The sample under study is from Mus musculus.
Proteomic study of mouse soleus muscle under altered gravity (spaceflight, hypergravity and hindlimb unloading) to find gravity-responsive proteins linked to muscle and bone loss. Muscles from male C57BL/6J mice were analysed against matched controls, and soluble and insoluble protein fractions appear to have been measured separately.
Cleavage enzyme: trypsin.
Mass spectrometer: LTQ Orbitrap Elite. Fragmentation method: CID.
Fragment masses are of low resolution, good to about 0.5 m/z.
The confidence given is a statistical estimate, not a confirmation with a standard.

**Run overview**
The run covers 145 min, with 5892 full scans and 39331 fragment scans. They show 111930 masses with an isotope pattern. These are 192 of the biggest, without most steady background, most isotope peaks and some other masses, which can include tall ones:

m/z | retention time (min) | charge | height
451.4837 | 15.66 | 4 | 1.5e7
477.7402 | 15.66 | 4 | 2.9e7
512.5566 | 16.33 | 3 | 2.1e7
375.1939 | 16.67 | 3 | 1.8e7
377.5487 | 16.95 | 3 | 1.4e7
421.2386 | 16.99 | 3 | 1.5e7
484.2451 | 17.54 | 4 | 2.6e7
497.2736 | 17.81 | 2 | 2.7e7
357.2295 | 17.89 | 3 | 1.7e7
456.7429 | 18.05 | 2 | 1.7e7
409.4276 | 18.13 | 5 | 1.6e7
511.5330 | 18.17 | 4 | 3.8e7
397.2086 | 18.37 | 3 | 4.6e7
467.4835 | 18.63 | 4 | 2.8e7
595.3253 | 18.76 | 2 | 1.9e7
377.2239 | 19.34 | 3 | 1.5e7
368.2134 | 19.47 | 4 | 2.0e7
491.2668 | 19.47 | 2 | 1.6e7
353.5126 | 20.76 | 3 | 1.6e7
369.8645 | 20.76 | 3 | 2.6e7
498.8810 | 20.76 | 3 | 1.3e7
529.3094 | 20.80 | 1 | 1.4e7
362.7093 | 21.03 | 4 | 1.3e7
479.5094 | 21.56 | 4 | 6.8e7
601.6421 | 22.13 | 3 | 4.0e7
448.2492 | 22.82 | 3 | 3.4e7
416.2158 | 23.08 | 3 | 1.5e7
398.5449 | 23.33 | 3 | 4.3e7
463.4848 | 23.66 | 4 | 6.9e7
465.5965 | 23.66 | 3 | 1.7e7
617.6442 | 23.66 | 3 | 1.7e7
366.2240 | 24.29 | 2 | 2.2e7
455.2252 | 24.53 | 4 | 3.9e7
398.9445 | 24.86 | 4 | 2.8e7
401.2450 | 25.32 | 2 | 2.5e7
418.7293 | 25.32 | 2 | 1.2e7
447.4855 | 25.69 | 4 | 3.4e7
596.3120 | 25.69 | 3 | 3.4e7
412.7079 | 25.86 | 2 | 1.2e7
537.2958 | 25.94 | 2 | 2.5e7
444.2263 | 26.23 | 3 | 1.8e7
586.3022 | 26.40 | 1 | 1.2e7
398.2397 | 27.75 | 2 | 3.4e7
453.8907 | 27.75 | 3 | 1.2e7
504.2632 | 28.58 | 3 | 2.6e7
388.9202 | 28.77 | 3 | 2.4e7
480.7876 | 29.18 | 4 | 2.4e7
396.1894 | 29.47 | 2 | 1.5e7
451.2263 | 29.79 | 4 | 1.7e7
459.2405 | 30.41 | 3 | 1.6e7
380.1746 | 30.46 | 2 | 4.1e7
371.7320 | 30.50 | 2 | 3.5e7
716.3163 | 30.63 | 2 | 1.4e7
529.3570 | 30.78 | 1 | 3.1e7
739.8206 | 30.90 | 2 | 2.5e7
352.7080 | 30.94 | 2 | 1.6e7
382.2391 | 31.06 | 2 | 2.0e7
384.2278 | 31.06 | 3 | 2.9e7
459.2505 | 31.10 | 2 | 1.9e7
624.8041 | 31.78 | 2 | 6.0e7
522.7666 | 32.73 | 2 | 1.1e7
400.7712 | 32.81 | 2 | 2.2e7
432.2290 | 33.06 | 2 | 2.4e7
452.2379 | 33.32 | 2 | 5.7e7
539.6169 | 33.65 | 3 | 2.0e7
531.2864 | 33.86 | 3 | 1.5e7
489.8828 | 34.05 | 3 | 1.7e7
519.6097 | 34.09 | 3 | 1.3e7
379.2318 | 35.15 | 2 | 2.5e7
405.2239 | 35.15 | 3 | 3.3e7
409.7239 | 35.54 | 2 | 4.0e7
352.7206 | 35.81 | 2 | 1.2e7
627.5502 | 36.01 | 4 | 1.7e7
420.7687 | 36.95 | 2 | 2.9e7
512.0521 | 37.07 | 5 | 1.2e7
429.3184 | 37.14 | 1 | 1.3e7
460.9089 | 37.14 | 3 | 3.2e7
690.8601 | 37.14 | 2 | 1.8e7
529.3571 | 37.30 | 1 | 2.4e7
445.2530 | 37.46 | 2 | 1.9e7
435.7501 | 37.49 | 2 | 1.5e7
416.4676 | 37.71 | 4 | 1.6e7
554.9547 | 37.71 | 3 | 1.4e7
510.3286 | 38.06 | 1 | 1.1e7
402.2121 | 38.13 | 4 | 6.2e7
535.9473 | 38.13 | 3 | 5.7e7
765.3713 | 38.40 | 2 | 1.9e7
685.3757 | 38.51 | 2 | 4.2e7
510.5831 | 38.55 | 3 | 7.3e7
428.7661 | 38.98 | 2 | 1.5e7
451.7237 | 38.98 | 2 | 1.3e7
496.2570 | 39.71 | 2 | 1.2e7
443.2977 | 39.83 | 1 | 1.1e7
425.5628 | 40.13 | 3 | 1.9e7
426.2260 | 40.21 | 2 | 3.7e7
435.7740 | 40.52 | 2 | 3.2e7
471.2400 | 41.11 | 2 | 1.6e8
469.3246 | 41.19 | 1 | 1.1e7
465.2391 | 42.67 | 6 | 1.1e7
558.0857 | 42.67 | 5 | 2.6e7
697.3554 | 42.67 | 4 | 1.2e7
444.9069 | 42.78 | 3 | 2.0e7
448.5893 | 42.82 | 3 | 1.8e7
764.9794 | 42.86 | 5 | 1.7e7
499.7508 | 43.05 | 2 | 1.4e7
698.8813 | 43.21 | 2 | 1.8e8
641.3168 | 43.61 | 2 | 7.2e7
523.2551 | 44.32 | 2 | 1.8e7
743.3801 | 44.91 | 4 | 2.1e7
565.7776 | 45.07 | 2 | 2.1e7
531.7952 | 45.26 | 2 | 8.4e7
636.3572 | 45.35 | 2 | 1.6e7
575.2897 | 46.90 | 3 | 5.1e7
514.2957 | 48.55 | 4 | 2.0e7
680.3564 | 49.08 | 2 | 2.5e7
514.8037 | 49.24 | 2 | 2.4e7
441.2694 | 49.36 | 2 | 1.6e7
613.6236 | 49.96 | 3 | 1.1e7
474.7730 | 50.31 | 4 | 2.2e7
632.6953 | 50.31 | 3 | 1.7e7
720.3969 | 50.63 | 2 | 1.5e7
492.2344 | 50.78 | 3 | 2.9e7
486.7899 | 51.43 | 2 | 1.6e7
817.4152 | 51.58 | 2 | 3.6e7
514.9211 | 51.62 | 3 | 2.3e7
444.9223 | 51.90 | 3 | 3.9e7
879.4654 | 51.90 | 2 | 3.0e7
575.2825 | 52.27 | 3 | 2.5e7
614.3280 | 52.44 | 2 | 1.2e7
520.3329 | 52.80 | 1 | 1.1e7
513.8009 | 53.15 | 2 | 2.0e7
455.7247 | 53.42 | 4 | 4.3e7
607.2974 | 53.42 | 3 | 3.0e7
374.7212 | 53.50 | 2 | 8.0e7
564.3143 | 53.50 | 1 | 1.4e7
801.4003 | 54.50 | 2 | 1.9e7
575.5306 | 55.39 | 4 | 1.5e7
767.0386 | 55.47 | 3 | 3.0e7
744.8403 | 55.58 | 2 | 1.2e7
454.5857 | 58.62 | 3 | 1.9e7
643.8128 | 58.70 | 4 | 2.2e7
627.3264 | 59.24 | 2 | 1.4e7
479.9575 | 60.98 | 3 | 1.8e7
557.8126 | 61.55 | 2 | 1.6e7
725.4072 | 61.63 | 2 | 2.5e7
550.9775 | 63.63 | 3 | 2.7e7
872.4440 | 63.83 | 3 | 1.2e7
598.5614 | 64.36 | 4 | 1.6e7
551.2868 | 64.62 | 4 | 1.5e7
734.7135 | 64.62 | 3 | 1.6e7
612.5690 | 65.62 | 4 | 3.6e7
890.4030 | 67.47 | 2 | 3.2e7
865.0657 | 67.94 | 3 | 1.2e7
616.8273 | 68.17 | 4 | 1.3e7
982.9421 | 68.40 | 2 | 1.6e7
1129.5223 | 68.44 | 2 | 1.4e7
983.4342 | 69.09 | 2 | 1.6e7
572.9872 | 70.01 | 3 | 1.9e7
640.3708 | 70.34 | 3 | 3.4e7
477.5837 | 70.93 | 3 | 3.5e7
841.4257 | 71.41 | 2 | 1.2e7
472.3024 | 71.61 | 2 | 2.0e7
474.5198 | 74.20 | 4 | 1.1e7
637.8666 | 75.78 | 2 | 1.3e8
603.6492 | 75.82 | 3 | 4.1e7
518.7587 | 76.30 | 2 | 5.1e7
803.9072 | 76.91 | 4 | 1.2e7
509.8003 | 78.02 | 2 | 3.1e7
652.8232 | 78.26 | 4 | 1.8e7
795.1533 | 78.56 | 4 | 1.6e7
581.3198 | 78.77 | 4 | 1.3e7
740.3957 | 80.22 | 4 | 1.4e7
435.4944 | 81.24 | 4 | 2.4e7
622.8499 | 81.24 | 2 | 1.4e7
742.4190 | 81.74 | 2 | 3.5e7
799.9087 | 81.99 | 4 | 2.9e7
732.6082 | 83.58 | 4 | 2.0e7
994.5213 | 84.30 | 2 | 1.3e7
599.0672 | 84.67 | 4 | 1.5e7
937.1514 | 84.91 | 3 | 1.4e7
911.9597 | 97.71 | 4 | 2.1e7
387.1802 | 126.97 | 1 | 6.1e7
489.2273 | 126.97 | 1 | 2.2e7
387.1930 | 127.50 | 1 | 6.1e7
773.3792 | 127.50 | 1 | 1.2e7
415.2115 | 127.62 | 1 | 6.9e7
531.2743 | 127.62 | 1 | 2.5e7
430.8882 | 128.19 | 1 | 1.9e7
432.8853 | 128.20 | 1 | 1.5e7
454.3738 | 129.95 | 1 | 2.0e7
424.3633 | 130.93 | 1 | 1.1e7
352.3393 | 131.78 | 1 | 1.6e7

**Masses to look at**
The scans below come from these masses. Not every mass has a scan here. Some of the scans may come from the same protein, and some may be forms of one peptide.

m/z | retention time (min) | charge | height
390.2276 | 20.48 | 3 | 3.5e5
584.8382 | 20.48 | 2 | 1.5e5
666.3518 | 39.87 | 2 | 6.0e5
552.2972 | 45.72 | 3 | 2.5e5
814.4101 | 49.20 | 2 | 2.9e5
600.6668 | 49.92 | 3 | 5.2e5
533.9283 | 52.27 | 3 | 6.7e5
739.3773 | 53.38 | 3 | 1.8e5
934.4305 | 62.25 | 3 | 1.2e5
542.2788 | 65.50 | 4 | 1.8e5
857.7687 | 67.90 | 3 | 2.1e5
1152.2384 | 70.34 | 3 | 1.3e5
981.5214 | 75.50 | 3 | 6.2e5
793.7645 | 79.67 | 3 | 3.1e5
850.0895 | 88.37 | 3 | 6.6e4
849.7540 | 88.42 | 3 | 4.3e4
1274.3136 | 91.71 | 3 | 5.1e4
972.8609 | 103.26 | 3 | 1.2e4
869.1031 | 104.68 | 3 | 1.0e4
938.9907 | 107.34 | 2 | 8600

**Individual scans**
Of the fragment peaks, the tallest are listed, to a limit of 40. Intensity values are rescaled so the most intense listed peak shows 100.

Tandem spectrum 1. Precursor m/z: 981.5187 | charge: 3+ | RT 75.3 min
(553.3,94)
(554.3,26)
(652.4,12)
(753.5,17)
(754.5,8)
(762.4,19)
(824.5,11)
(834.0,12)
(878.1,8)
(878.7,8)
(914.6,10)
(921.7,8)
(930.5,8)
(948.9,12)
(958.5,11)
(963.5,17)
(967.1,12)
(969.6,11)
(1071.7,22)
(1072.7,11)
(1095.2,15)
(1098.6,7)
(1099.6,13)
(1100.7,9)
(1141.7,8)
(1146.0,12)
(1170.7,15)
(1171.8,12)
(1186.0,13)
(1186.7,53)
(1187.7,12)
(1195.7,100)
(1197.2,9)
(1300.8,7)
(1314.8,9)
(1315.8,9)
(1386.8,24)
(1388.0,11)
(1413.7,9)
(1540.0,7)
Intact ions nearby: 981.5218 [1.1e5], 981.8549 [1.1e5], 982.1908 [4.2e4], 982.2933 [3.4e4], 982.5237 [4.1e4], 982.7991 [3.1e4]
Possible peptides:
1. VTLEYRPVIDKTLN[+0.9840]EADC[+57.0215]ATVPPAIR (confidence 20%)
2. VTLEYRPVIDKTLNEADC[+57.0215]ATVPPAIR at M+1 (confidence 15%)
Protein: Succinate dehydrogenase [ubiquinone] flavoprotein subunit, mitochondrial (Sdha, Q8K2B3), if the peptide is right
Fragment assignments under the best match: 553.3 is y(5)+; 554.3 is y(5)+ isotope; 652.4 is y(6)+; 753.5 is y(7)+; 754.5 is y(7)+ isotope; 762.4 is b(6)+; 824.5 is y(8)+; 878.1 is b(15)-H2O++; 930.5 is a(8)+; 948.9 is y(25)+++; 958.5 is b(8)+; 1071.7 is b(9)+; 1072.7 is b(9)+ isotope; 1099.6 is y(10)+; 1100.7 is y(10)+ isotope; 1146.0 is b(20)++; 1170.7 is y(11)+; 1171.8 is y(11)+ isotope; 1186.7 is b(10)+; 1187.7 is b(10)+ isotope; 1195.7 is b(21)++; 1314.8 is b(11)+; 1315.8 is b(11)+ isotope; 1413.7 is y(25)-NH3++ or y(25)-H2O++

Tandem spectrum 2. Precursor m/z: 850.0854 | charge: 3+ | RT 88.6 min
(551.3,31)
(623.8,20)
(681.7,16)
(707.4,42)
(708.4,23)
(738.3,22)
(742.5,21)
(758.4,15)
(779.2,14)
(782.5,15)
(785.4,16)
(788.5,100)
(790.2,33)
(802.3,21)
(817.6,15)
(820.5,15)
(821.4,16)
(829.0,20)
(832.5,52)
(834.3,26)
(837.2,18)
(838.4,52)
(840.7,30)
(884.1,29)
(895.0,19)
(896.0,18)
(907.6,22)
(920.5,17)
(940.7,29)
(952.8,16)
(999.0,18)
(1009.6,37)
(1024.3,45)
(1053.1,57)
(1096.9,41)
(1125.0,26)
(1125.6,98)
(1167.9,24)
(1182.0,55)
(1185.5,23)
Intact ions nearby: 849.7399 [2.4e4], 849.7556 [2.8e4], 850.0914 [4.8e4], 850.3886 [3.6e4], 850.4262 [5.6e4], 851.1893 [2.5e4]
Possible peptides:
1. GQLGSSN[+0.9840]DWQLDPTELASKFTPR (confidence 35%)
2. GQLGSSNDWQLDPTELASKFTPR at M+1 (confidence 20%)
3. GQ[+0.9840]LGSSNDWQLDPTELASKFTPR (confidence 10%)
4. GQLGSSNDWQ[+0.9840]LDPTELASKFTPR (confidence 10%)
Protein: Kynurenine--oxoglutarate transaminase 1 (Kyat1, Q8BTY1), if the peptide is right
Fragment assignments under the best match: 623.8 is y(11)++; 681.7 is y(12)++; 738.3 is y(13)++; 802.3 is y(14)++; 895.0 is y(15)++; 907.6 is b(17)++; 952.8 is y(16)++; 1096.9 is y(19)++; 1125.6 is y(20)++; 1182.0 is y(21)++

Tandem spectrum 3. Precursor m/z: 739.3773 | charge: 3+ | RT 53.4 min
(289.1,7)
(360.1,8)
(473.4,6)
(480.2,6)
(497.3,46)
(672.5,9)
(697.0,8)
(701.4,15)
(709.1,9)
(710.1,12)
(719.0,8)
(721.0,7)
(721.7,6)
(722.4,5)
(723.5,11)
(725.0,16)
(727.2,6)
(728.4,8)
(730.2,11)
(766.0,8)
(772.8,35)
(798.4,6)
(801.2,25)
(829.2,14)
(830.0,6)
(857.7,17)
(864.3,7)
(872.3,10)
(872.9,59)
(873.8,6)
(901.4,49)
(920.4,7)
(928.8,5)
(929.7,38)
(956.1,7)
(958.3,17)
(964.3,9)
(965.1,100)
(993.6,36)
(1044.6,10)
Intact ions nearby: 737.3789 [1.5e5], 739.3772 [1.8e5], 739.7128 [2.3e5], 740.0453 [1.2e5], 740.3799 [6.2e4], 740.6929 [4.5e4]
Possible peptides:
1. [+57.0215]-AC[+57.0215]ALSIAESC[+57.0215]RPGDKVPSIK (confidence 30%)
Protein: Succinate dehydrogenase [ubiquinone] flavoprotein subunit, mitochondrial (Sdha, Q8K2B3), if the peptide is right
Fragment assignments: 289.1 is b(2)+; 360.1 is b(3)+; 473.4 is b(4)+; 672.5 is y(12)++; 697.0 is y(19)+++; 728.4 is y(13)-NH3++ or y(13)-H2O++; 772.8 is y(14)++; 829.2 is y(15)++; 872.9 is y(16)++; 928.8 is y(17)++; 964.3 is y(18)++; 1044.6 is y(19)++

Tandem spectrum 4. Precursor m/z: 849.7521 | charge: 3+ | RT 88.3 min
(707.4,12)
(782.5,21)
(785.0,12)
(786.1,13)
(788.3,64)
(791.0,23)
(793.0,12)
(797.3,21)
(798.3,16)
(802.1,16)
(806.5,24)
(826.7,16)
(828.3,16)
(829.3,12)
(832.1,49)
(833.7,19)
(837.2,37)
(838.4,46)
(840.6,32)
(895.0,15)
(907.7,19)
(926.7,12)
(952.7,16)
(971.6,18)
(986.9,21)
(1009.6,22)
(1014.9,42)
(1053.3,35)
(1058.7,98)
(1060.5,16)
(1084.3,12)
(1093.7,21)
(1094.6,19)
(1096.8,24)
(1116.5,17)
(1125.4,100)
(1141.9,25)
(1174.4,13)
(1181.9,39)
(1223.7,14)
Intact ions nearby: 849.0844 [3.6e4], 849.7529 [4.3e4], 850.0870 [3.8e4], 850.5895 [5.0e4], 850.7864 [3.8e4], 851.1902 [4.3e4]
Possible peptides:
1. GQLGSSNDWQLDPTELASKFTPR (confidence 90%)
Protein: Kynurenine--oxoglutarate transaminase 1 (Kyat1, Q8BTY1)
Fragment assignments: 788.3 is y(21)+++; 802.1 is y(14)++; 806.5 is y(7)+; 895.0 is y(15)++; 952.7 is y(16)++; 1009.6 is y(17)++; 1014.9 is b(19)++; 1053.3 is y(18)++; 1096.8 is y(19)++; 1125.4 is y(20)++; 1181.9 is y(21)++

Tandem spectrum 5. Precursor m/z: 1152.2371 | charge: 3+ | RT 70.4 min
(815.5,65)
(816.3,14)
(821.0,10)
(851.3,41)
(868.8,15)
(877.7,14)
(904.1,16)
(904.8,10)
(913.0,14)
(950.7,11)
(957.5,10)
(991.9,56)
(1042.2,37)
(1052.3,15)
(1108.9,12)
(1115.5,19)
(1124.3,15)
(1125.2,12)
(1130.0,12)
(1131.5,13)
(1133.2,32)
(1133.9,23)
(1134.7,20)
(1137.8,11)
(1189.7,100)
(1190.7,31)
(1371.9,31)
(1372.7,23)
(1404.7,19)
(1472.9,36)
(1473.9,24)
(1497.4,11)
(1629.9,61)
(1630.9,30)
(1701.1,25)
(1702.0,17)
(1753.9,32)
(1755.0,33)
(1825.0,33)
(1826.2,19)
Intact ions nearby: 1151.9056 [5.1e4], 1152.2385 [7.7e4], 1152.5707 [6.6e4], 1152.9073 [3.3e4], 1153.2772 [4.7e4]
Possible peptides:
1. FFNEVFRDSTQTPAIAPQSQPAATDSSVSVQK at M+1 (confidence 90%)
Protein: Carnitine O-palmitoyltransferase 2, mitochondrial (Cpt2, P52825)
Fragment assignments: 815.5 is y(16)++; 821.0 is b(14)++; 851.3 is y(17)++; 877.7 is b(15)++; 904.1 is b(16)-H2O++; 913.0 is b(16)++; 950.7 is y(9)+; 991.9 is y(20)++; 1042.2 is y(21)++; 1124.3 is b(20)-H2O++; 1133.2 is b(20)++; 1189.7 is y(12)+; 1190.7 is y(12)+ isotope; 1371.9 is b(11)+; 1372.7 is b(11)+ isotope; 1472.9 is b(12)+; 1473.9 is b(12)+ isotope; 1497.4 is b(28)++; 1629.9 is y(16)+; 1630.9 is y(16)+ isotope; 1701.1 is y(17)+; 1702.0 is y(17)+ isotope; 1753.9 is b(15)+; 1755.0 is b(15)+ isotope; 1825.0 is b(16)+; 1826.2 is b(16)+ isotope

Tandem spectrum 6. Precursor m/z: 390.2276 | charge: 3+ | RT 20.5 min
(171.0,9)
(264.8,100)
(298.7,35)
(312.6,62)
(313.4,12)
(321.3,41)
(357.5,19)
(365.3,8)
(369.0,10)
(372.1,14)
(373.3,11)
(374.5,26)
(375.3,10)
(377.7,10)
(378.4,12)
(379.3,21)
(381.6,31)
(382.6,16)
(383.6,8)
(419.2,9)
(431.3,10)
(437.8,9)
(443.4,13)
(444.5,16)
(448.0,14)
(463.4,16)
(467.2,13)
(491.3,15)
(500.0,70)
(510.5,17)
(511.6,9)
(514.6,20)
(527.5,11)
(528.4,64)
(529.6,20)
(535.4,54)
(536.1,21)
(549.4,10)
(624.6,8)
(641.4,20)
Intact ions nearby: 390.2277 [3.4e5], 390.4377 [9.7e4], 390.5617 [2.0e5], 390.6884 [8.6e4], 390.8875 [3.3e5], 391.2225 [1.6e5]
Possible peptides:
1. VAKDLNPGVQK (confidence 99%)
Protein: LIM and cysteine-rich domains protein 1 (Lmcd1, Q8VEE1)
Fragment assignments: 171.0 is b(2)+; 321.3 is b(6)++; 374.5 is y(3)+; 375.3 is y(3)+ isotope; 378.4 is y(7)++; 431.3 is y(4)+; 448.0 is b(9)++; 500.0 is y(9)++; 528.4 is y(5)+; 529.6 is y(5)+ isotope; 535.4 is y(10)++; 641.4 is b(6)+

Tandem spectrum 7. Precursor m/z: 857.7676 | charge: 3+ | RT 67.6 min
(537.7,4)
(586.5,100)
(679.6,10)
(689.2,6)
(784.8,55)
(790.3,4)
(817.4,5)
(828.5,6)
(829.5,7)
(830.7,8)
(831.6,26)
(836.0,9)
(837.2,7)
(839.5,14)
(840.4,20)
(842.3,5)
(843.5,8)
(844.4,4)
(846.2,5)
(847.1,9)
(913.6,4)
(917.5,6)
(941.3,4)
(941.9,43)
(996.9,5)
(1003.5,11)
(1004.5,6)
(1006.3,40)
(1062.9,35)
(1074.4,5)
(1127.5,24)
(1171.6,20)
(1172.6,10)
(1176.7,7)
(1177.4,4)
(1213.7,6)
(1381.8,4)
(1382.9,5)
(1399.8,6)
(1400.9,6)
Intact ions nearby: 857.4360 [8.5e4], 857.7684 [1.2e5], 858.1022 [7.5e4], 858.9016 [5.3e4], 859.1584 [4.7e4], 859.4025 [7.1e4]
Possible peptides:
1. FAVELEGEQPISVPPSTNHTVYR at M+1 (confidence 35%)
2. FAVELEGEQPISVPPSTN[+0.9840]HTVYR (confidence 20%)
3. FAVELEGEQ[+0.9840]PISVPPSTNHTVYR (confidence 20%)
Protein: Delta-1-pyrroline-5-carboxylate dehydrogenase, mitochondrial (Aldh4a1, Q8CHT0), if the peptide is right
Fragment assignments under the best match: 586.5 is y(10)++; 679.6 is y(12)++; 784.8 is y(14)++ or y(21)+++; 839.5 is y(15)-H2O++; 941.9 is y(17)++; 1003.5 is b(9)+; 1004.5 is b(9)+ isotope; 1006.3 is y(18)++; 1062.9 is y(19)++; 1127.5 is y(20)++; 1171.6 is y(10)+; 1172.6 is y(10)+ isotope; 1176.7 is y(21)++; 1213.7 is b(11)+; 1381.8 is b(13)-H2O+; 1399.8 is b(13)+; 1400.9 is b(13)+ isotope

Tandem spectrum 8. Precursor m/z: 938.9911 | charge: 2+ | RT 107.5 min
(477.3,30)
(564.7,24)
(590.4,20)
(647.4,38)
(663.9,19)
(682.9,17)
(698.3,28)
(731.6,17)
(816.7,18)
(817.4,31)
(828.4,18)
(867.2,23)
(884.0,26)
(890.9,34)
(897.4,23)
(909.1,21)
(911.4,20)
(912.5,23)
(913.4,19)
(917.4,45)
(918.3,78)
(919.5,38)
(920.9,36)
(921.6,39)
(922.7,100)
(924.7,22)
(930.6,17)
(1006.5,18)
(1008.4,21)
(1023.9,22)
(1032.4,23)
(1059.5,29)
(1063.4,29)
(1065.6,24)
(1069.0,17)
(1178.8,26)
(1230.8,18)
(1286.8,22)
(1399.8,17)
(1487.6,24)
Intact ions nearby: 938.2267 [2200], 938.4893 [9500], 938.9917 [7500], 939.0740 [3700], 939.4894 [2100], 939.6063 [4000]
Possible peptides:
1. [+43.0058]-ATPDSLALFTGLGLSENK (confidence 35%)
Protein: Glutamine--tRNA ligase (Qars1, Q8BML9), if the peptide is right
Fragment assignments: 477.3 is y(4)+; 590.4 is y(5)+; 647.4 is y(6)+; 817.4 is y(8)+; 918.3 is y(9)+; 1065.6 is y(10)+; 1178.8 is y(11)+; 1230.8 is b(12)+

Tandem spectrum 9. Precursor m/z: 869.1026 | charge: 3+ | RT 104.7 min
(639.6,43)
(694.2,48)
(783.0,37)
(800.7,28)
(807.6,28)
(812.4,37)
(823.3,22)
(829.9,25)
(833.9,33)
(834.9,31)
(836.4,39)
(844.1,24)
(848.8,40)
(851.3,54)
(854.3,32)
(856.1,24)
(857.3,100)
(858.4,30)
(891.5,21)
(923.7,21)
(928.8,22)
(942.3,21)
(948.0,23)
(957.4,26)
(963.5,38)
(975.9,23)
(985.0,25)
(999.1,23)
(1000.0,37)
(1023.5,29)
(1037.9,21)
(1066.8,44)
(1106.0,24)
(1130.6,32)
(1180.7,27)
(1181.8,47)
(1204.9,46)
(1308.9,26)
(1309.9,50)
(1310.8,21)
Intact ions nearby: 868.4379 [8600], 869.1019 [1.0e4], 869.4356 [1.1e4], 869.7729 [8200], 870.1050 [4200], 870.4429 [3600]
Possible peptides:
1. TPFGAYGGLLK[+57.0215]DFSATDLTEFAAR (confidence 25%)
2. TPFGAYGGLLKD[+57.0215]FSATDLTEFAAR (confidence 10%)
Protein: 3-ketoacyl-CoA thiolase, mitochondrial (Acaa2, Q8BWT1), if the peptide is right
Fragment assignments under the best match: 639.6 is b(12)++; 694.2 is y(6)+ or b(7)+; 807.6 is y(7)+; 985.0 is y(18)++; 1023.5 is y(9)+; 1066.8 is y(19)++; 1130.6 is y(21)++; 1180.7 is b(22)++; 1181.8 is y(11)+

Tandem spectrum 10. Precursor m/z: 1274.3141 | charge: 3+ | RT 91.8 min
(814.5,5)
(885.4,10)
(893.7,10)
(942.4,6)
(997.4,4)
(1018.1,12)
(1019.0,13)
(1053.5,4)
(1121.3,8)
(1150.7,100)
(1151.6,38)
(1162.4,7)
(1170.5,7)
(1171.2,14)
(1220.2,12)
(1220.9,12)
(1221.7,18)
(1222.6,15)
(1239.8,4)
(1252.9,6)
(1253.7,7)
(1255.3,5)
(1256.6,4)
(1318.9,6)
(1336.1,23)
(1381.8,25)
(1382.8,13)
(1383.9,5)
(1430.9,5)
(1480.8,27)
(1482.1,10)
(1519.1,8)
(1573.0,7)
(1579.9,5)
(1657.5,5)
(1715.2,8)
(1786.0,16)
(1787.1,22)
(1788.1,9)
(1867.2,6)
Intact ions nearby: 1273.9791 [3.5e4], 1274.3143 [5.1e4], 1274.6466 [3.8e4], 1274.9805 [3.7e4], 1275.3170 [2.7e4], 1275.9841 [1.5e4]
Possible peptides:
1. KKC[+57.0215]LGELIC[+57.0215]TLNAANVPAGTEVVC[+57.0215]APPTAYIDFAR at M+1 (confidence 70%)
2. KKC[+57.0215]LGELIC[+57.0215]TLNAAN[+0.9840]VPAGTEVVC[+57.0215]APPTAYIDFAR (confidence 10%)
3. KKC[+57.0215]LGELIC[+57.0215]TLN[+0.9840]AANVPAGTEVVC[+57.0215]APPTAYIDFAR (confidence 10%)
Protein: Triosephosphate isomerase (Tpi1, P17751)
Fragment assignments under the best match: 893.7 is b(16)++; 942.4 is b(17)++; 1018.1 is y(19)++; 1053.5 is y(9)+; 1121.3 is b(21)++; 1150.7 is y(10)+; 1151.6 is y(10)+ isotope; 1170.5 is b(22)++; 1220.2 is b(23)++; 1221.7 is y(11)+; 1222.6 is y(11)+ isotope; 1252.9 is y(24)++; 1336.1 is b(25)++; 1381.8 is y(12)+; 1382.8 is y(12)+ isotope; 1430.9 is b(12)+; 1480.8 is y(13)+; 1519.1 is b(29)++; 1573.0 is b(14)+; 1579.9 is y(14)+; 1786.0 is b(16)+; 1867.2 is y(17)+

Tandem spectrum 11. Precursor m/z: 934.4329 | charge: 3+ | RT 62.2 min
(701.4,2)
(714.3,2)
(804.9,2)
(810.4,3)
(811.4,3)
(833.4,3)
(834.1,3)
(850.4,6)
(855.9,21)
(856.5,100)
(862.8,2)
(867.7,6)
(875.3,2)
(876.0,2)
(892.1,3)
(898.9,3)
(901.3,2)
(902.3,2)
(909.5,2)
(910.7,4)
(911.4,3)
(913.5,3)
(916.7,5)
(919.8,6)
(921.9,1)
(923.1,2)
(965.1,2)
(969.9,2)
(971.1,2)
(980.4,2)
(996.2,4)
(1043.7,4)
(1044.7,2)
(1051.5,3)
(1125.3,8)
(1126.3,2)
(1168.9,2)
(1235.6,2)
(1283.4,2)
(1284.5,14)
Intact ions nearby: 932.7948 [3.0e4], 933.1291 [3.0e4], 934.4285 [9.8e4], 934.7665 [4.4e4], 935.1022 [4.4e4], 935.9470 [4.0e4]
Possible peptides:
1. TVHQNSIFHC[+57.0215]PTQAQ[+0.9840]AAVAQC[+57.0215]FER (confidence 35%)
2. TVHQN[+0.9840]SIFHC[+57.0215]PTQAQAAVAQC[+57.0215]FER (confidence 20%)
3. TVHQNSIFHC[+57.0215]PTQ[+0.9840]AQAAVAQC[+57.0215]FER (confidence 15%)
4. TVHQ[+0.9840]NSIFHC[+57.0215]PTQAQAAVAQC[+57.0215]FER (confidence 10%)
Protein: Kynurenine--oxoglutarate transaminase 1 (Kyat1, Q8BTY1)
Fragment assignments under the best match: 810.4 is y(6)+; 911.4 is b(16)++; 1051.5 is y(9)+

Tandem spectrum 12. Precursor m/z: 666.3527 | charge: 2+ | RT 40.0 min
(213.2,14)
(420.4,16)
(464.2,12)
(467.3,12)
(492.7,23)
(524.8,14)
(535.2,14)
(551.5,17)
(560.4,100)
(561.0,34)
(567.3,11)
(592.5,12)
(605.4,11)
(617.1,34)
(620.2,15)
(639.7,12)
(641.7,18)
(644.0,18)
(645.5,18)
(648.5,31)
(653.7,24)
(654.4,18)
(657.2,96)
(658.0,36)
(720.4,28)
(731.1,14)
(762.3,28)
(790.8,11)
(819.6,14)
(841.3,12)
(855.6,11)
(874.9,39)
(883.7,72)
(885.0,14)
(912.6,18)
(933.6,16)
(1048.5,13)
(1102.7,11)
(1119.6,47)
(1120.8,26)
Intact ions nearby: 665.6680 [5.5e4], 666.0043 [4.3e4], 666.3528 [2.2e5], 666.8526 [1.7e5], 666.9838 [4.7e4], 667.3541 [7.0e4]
Possible peptides:
1. VIADNVK[+57.0215]DWSK (confidence 60%)
2. VIADNVKD[+57.0215]WSK (confidence 10%)
Protein: Triosephosphate isomerase (Tpi1, P17751), if the peptide is right
Fragment assignments under the best match: 213.2 is b(2)+; 420.4 is y(3)+; 467.3 is y(7)++; 524.8 is y(8)++; 535.2 is y(4)+; 551.5 is y(9)-H2O++; 560.4 is y(9)++; 617.1 is y(10)++; 657.2 is prec-H2O++; 720.4 is y(5)+; 819.6 is y(6)+; 912.6 is b(8)+; 933.6 is y(7)+; 1048.5 is y(8)+; 1119.6 is y(9)+; 1120.8 is y(9)+ isotope

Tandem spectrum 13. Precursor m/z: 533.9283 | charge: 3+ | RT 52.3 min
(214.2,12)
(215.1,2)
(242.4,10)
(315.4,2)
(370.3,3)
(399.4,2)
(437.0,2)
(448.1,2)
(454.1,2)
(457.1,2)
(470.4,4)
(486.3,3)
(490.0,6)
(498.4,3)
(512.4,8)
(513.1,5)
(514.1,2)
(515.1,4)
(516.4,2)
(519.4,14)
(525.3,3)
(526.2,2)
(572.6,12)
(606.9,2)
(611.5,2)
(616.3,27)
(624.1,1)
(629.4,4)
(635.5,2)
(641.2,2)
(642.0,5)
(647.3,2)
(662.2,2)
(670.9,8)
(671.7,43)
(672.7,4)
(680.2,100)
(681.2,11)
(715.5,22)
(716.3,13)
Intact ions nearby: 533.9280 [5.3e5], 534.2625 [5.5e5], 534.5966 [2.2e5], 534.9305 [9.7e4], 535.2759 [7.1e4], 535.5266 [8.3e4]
Possible peptides: no reliable match

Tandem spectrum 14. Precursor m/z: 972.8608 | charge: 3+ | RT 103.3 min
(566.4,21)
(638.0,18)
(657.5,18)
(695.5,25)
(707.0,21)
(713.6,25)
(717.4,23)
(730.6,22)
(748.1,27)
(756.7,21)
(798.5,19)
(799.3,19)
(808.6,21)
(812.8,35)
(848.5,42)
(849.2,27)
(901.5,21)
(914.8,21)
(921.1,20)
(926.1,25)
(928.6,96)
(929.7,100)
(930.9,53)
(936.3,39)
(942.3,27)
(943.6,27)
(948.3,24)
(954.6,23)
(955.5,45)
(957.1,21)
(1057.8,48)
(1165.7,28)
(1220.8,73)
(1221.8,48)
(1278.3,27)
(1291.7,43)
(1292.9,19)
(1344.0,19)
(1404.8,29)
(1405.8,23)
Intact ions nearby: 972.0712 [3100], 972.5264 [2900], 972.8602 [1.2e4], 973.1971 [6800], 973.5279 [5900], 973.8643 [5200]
Possible peptides:
1. VIADNVK[+58.0055]DWSKVVLAYEPVWAIGTGK (confidence 25%)
2. VIADNVKDWSK[+58.0055]VVLAYEPVWAIGTGK (confidence 10%)
Protein: Triosephosphate isomerase (Tpi1, P17751), if the peptide is right
Fragment assignments under the best match: 566.4 is b(15)+++; 748.1 is b(13)-H2O++; 798.5 is b(7)+; 928.6 is y(9)+; 1057.8 is y(10)+; 1220.8 is y(11)+; 1278.3 is b(22)++; 1291.7 is y(12)+; 1292.9 is y(12)+ isotope; 1344.0 is y(24)-H2O++; 1404.8 is y(13)+; 1405.8 is y(13)+ isotope

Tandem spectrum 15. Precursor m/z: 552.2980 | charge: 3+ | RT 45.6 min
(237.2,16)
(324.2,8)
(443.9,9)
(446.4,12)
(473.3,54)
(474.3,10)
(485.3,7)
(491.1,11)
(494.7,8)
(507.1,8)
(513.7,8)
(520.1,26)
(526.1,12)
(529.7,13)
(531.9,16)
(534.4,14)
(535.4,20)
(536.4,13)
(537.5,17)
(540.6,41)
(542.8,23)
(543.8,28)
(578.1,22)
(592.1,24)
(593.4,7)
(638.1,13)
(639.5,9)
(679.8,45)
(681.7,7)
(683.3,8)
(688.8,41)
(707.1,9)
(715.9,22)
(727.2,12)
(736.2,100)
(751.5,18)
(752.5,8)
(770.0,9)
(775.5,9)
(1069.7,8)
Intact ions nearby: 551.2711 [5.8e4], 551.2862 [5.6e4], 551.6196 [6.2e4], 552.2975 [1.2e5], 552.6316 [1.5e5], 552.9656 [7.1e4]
Possible peptides:
1. ALIDQEVKN[+0.9840]GIPSNR (confidence 35%)
Protein: Acyl-protein thioesterase 1 (Lypla1, P97823), if the peptide is right
Fragment assignments: 237.2 is y(4)++; 443.9 is y(8)++; 473.3 is y(4)+; 474.3 is y(4)+ isotope; 491.1 is y(13)+++; 507.1 is b(9)++; 535.4 is b(10)++; 592.1 is b(11)++; 736.2 is y(13)++; 1069.7 is b(10)+

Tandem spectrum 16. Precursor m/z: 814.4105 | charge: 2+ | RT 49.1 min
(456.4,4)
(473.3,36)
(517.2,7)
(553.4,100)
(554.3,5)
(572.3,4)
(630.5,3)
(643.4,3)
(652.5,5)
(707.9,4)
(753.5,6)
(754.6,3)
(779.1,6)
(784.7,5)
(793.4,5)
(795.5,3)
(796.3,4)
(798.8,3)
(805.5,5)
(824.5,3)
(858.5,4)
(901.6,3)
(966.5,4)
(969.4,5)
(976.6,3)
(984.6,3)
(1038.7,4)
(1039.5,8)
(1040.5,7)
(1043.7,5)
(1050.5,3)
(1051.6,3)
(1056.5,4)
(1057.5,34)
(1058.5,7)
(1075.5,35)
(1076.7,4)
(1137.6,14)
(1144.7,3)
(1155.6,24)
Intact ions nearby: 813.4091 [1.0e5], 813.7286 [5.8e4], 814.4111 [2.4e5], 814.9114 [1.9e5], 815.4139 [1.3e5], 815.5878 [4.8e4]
Possible peptides:
1. TLNEADC[+57.0215]ATVPPAIR (confidence 90%)
Protein: Succinate dehydrogenase [ubiquinone] flavoprotein subunit, mitochondrial (Sdha, Q8K2B3)
Fragment assignments: 456.4 is y(4)+; 553.4 is y(5)+; 554.3 is y(5)+ isotope; 652.5 is y(6)+; 753.5 is y(7)+; 754.6 is y(7)+ isotope; 805.5 is prec-H2O++; 824.5 is y(8)+; 966.5 is y(9)-H2O+; 976.6 is b(9)+; 984.6 is y(9)+; 1057.5 is b(10)-H2O+; 1075.5 is b(10)+; 1076.7 is b(10)+ isotope; 1155.6 is b(11)-NH3+

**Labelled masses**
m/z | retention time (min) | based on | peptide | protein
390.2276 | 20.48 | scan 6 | VAKDLNPGVQK | Lmcd1
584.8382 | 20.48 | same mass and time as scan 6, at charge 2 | VAKDLNPGVQK | Lmcd1
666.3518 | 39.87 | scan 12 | VIADNVK[+57.0215]DWSK (uncertain) | Tpi1, if the peptide is right
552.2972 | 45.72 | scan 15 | ALIDQEVKN[+0.9840]GIPSNR (only a guess) | Lypla1, if the peptide is right
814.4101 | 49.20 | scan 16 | TLNEADC[+57.0215]ATVPPAIR | Sdha
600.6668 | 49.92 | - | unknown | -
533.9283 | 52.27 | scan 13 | unknown | -
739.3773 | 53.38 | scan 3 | [+57.0215]-AC[+57.0215]ALSIAESC[+57.0215]RPGDKVPSIK (only a guess) | Sdha, if the peptide is right
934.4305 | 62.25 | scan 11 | TVHQNSIFHC[+57.0215]PTQAQ[+0.9840]AAVAQC[+57.0215]FER (site uncertain) | Kyat1
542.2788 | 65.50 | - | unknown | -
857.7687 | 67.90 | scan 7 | FAVELEGEQPISVPPSTNHTVYR at M+1 (only a guess) | Aldh4a1, if the peptide is right
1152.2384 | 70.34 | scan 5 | FFNEVFRDSTQTPAIAPQSQPAATDSSVSVQK at M+1 | Cpt2
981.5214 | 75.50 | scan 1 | VTLEYRPVIDKTLN[+0.9840]EADC[+57.0215]ATVPPAIR (only a guess) | Sdha, if the peptide is right
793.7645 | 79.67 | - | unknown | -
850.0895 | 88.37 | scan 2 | GQLGSSN[+0.9840]DWQLDPTELASKFTPR (only a guess) | Kyat1, if the peptide is right
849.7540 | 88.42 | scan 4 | GQLGSSNDWQLDPTELASKFTPR | Kyat1
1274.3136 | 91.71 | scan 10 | KKC[+57.0215]LGELIC[+57.0215]TLNAANVPAGTEVVC[+57.0215]APPTAYIDFAR at M+1 (modification uncertain) | Tpi1
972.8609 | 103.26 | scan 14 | VIADNVK[+58.0055]DWSKVVLAYEPVWAIGTGK (only a guess) | Tpi1, if the peptide is right
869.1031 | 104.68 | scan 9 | TPFGAYGGLLK[+57.0215]DFSATDLTEFAAR (only a guess) | Acaa2, if the peptide is right
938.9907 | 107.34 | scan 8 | [+43.0058]-ATPDSLALFTGLGLSENK (only a guess) | Qars1, if the peptide is right

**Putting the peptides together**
- Scans 4 and 11: 2 peptides of Kynurenine--oxoglutarate transaminase 1 (Kyat1, Q8BTY1). These scans cover residues 152-174 and 271-294 of its 424 residues. Scan 2 may belong here too.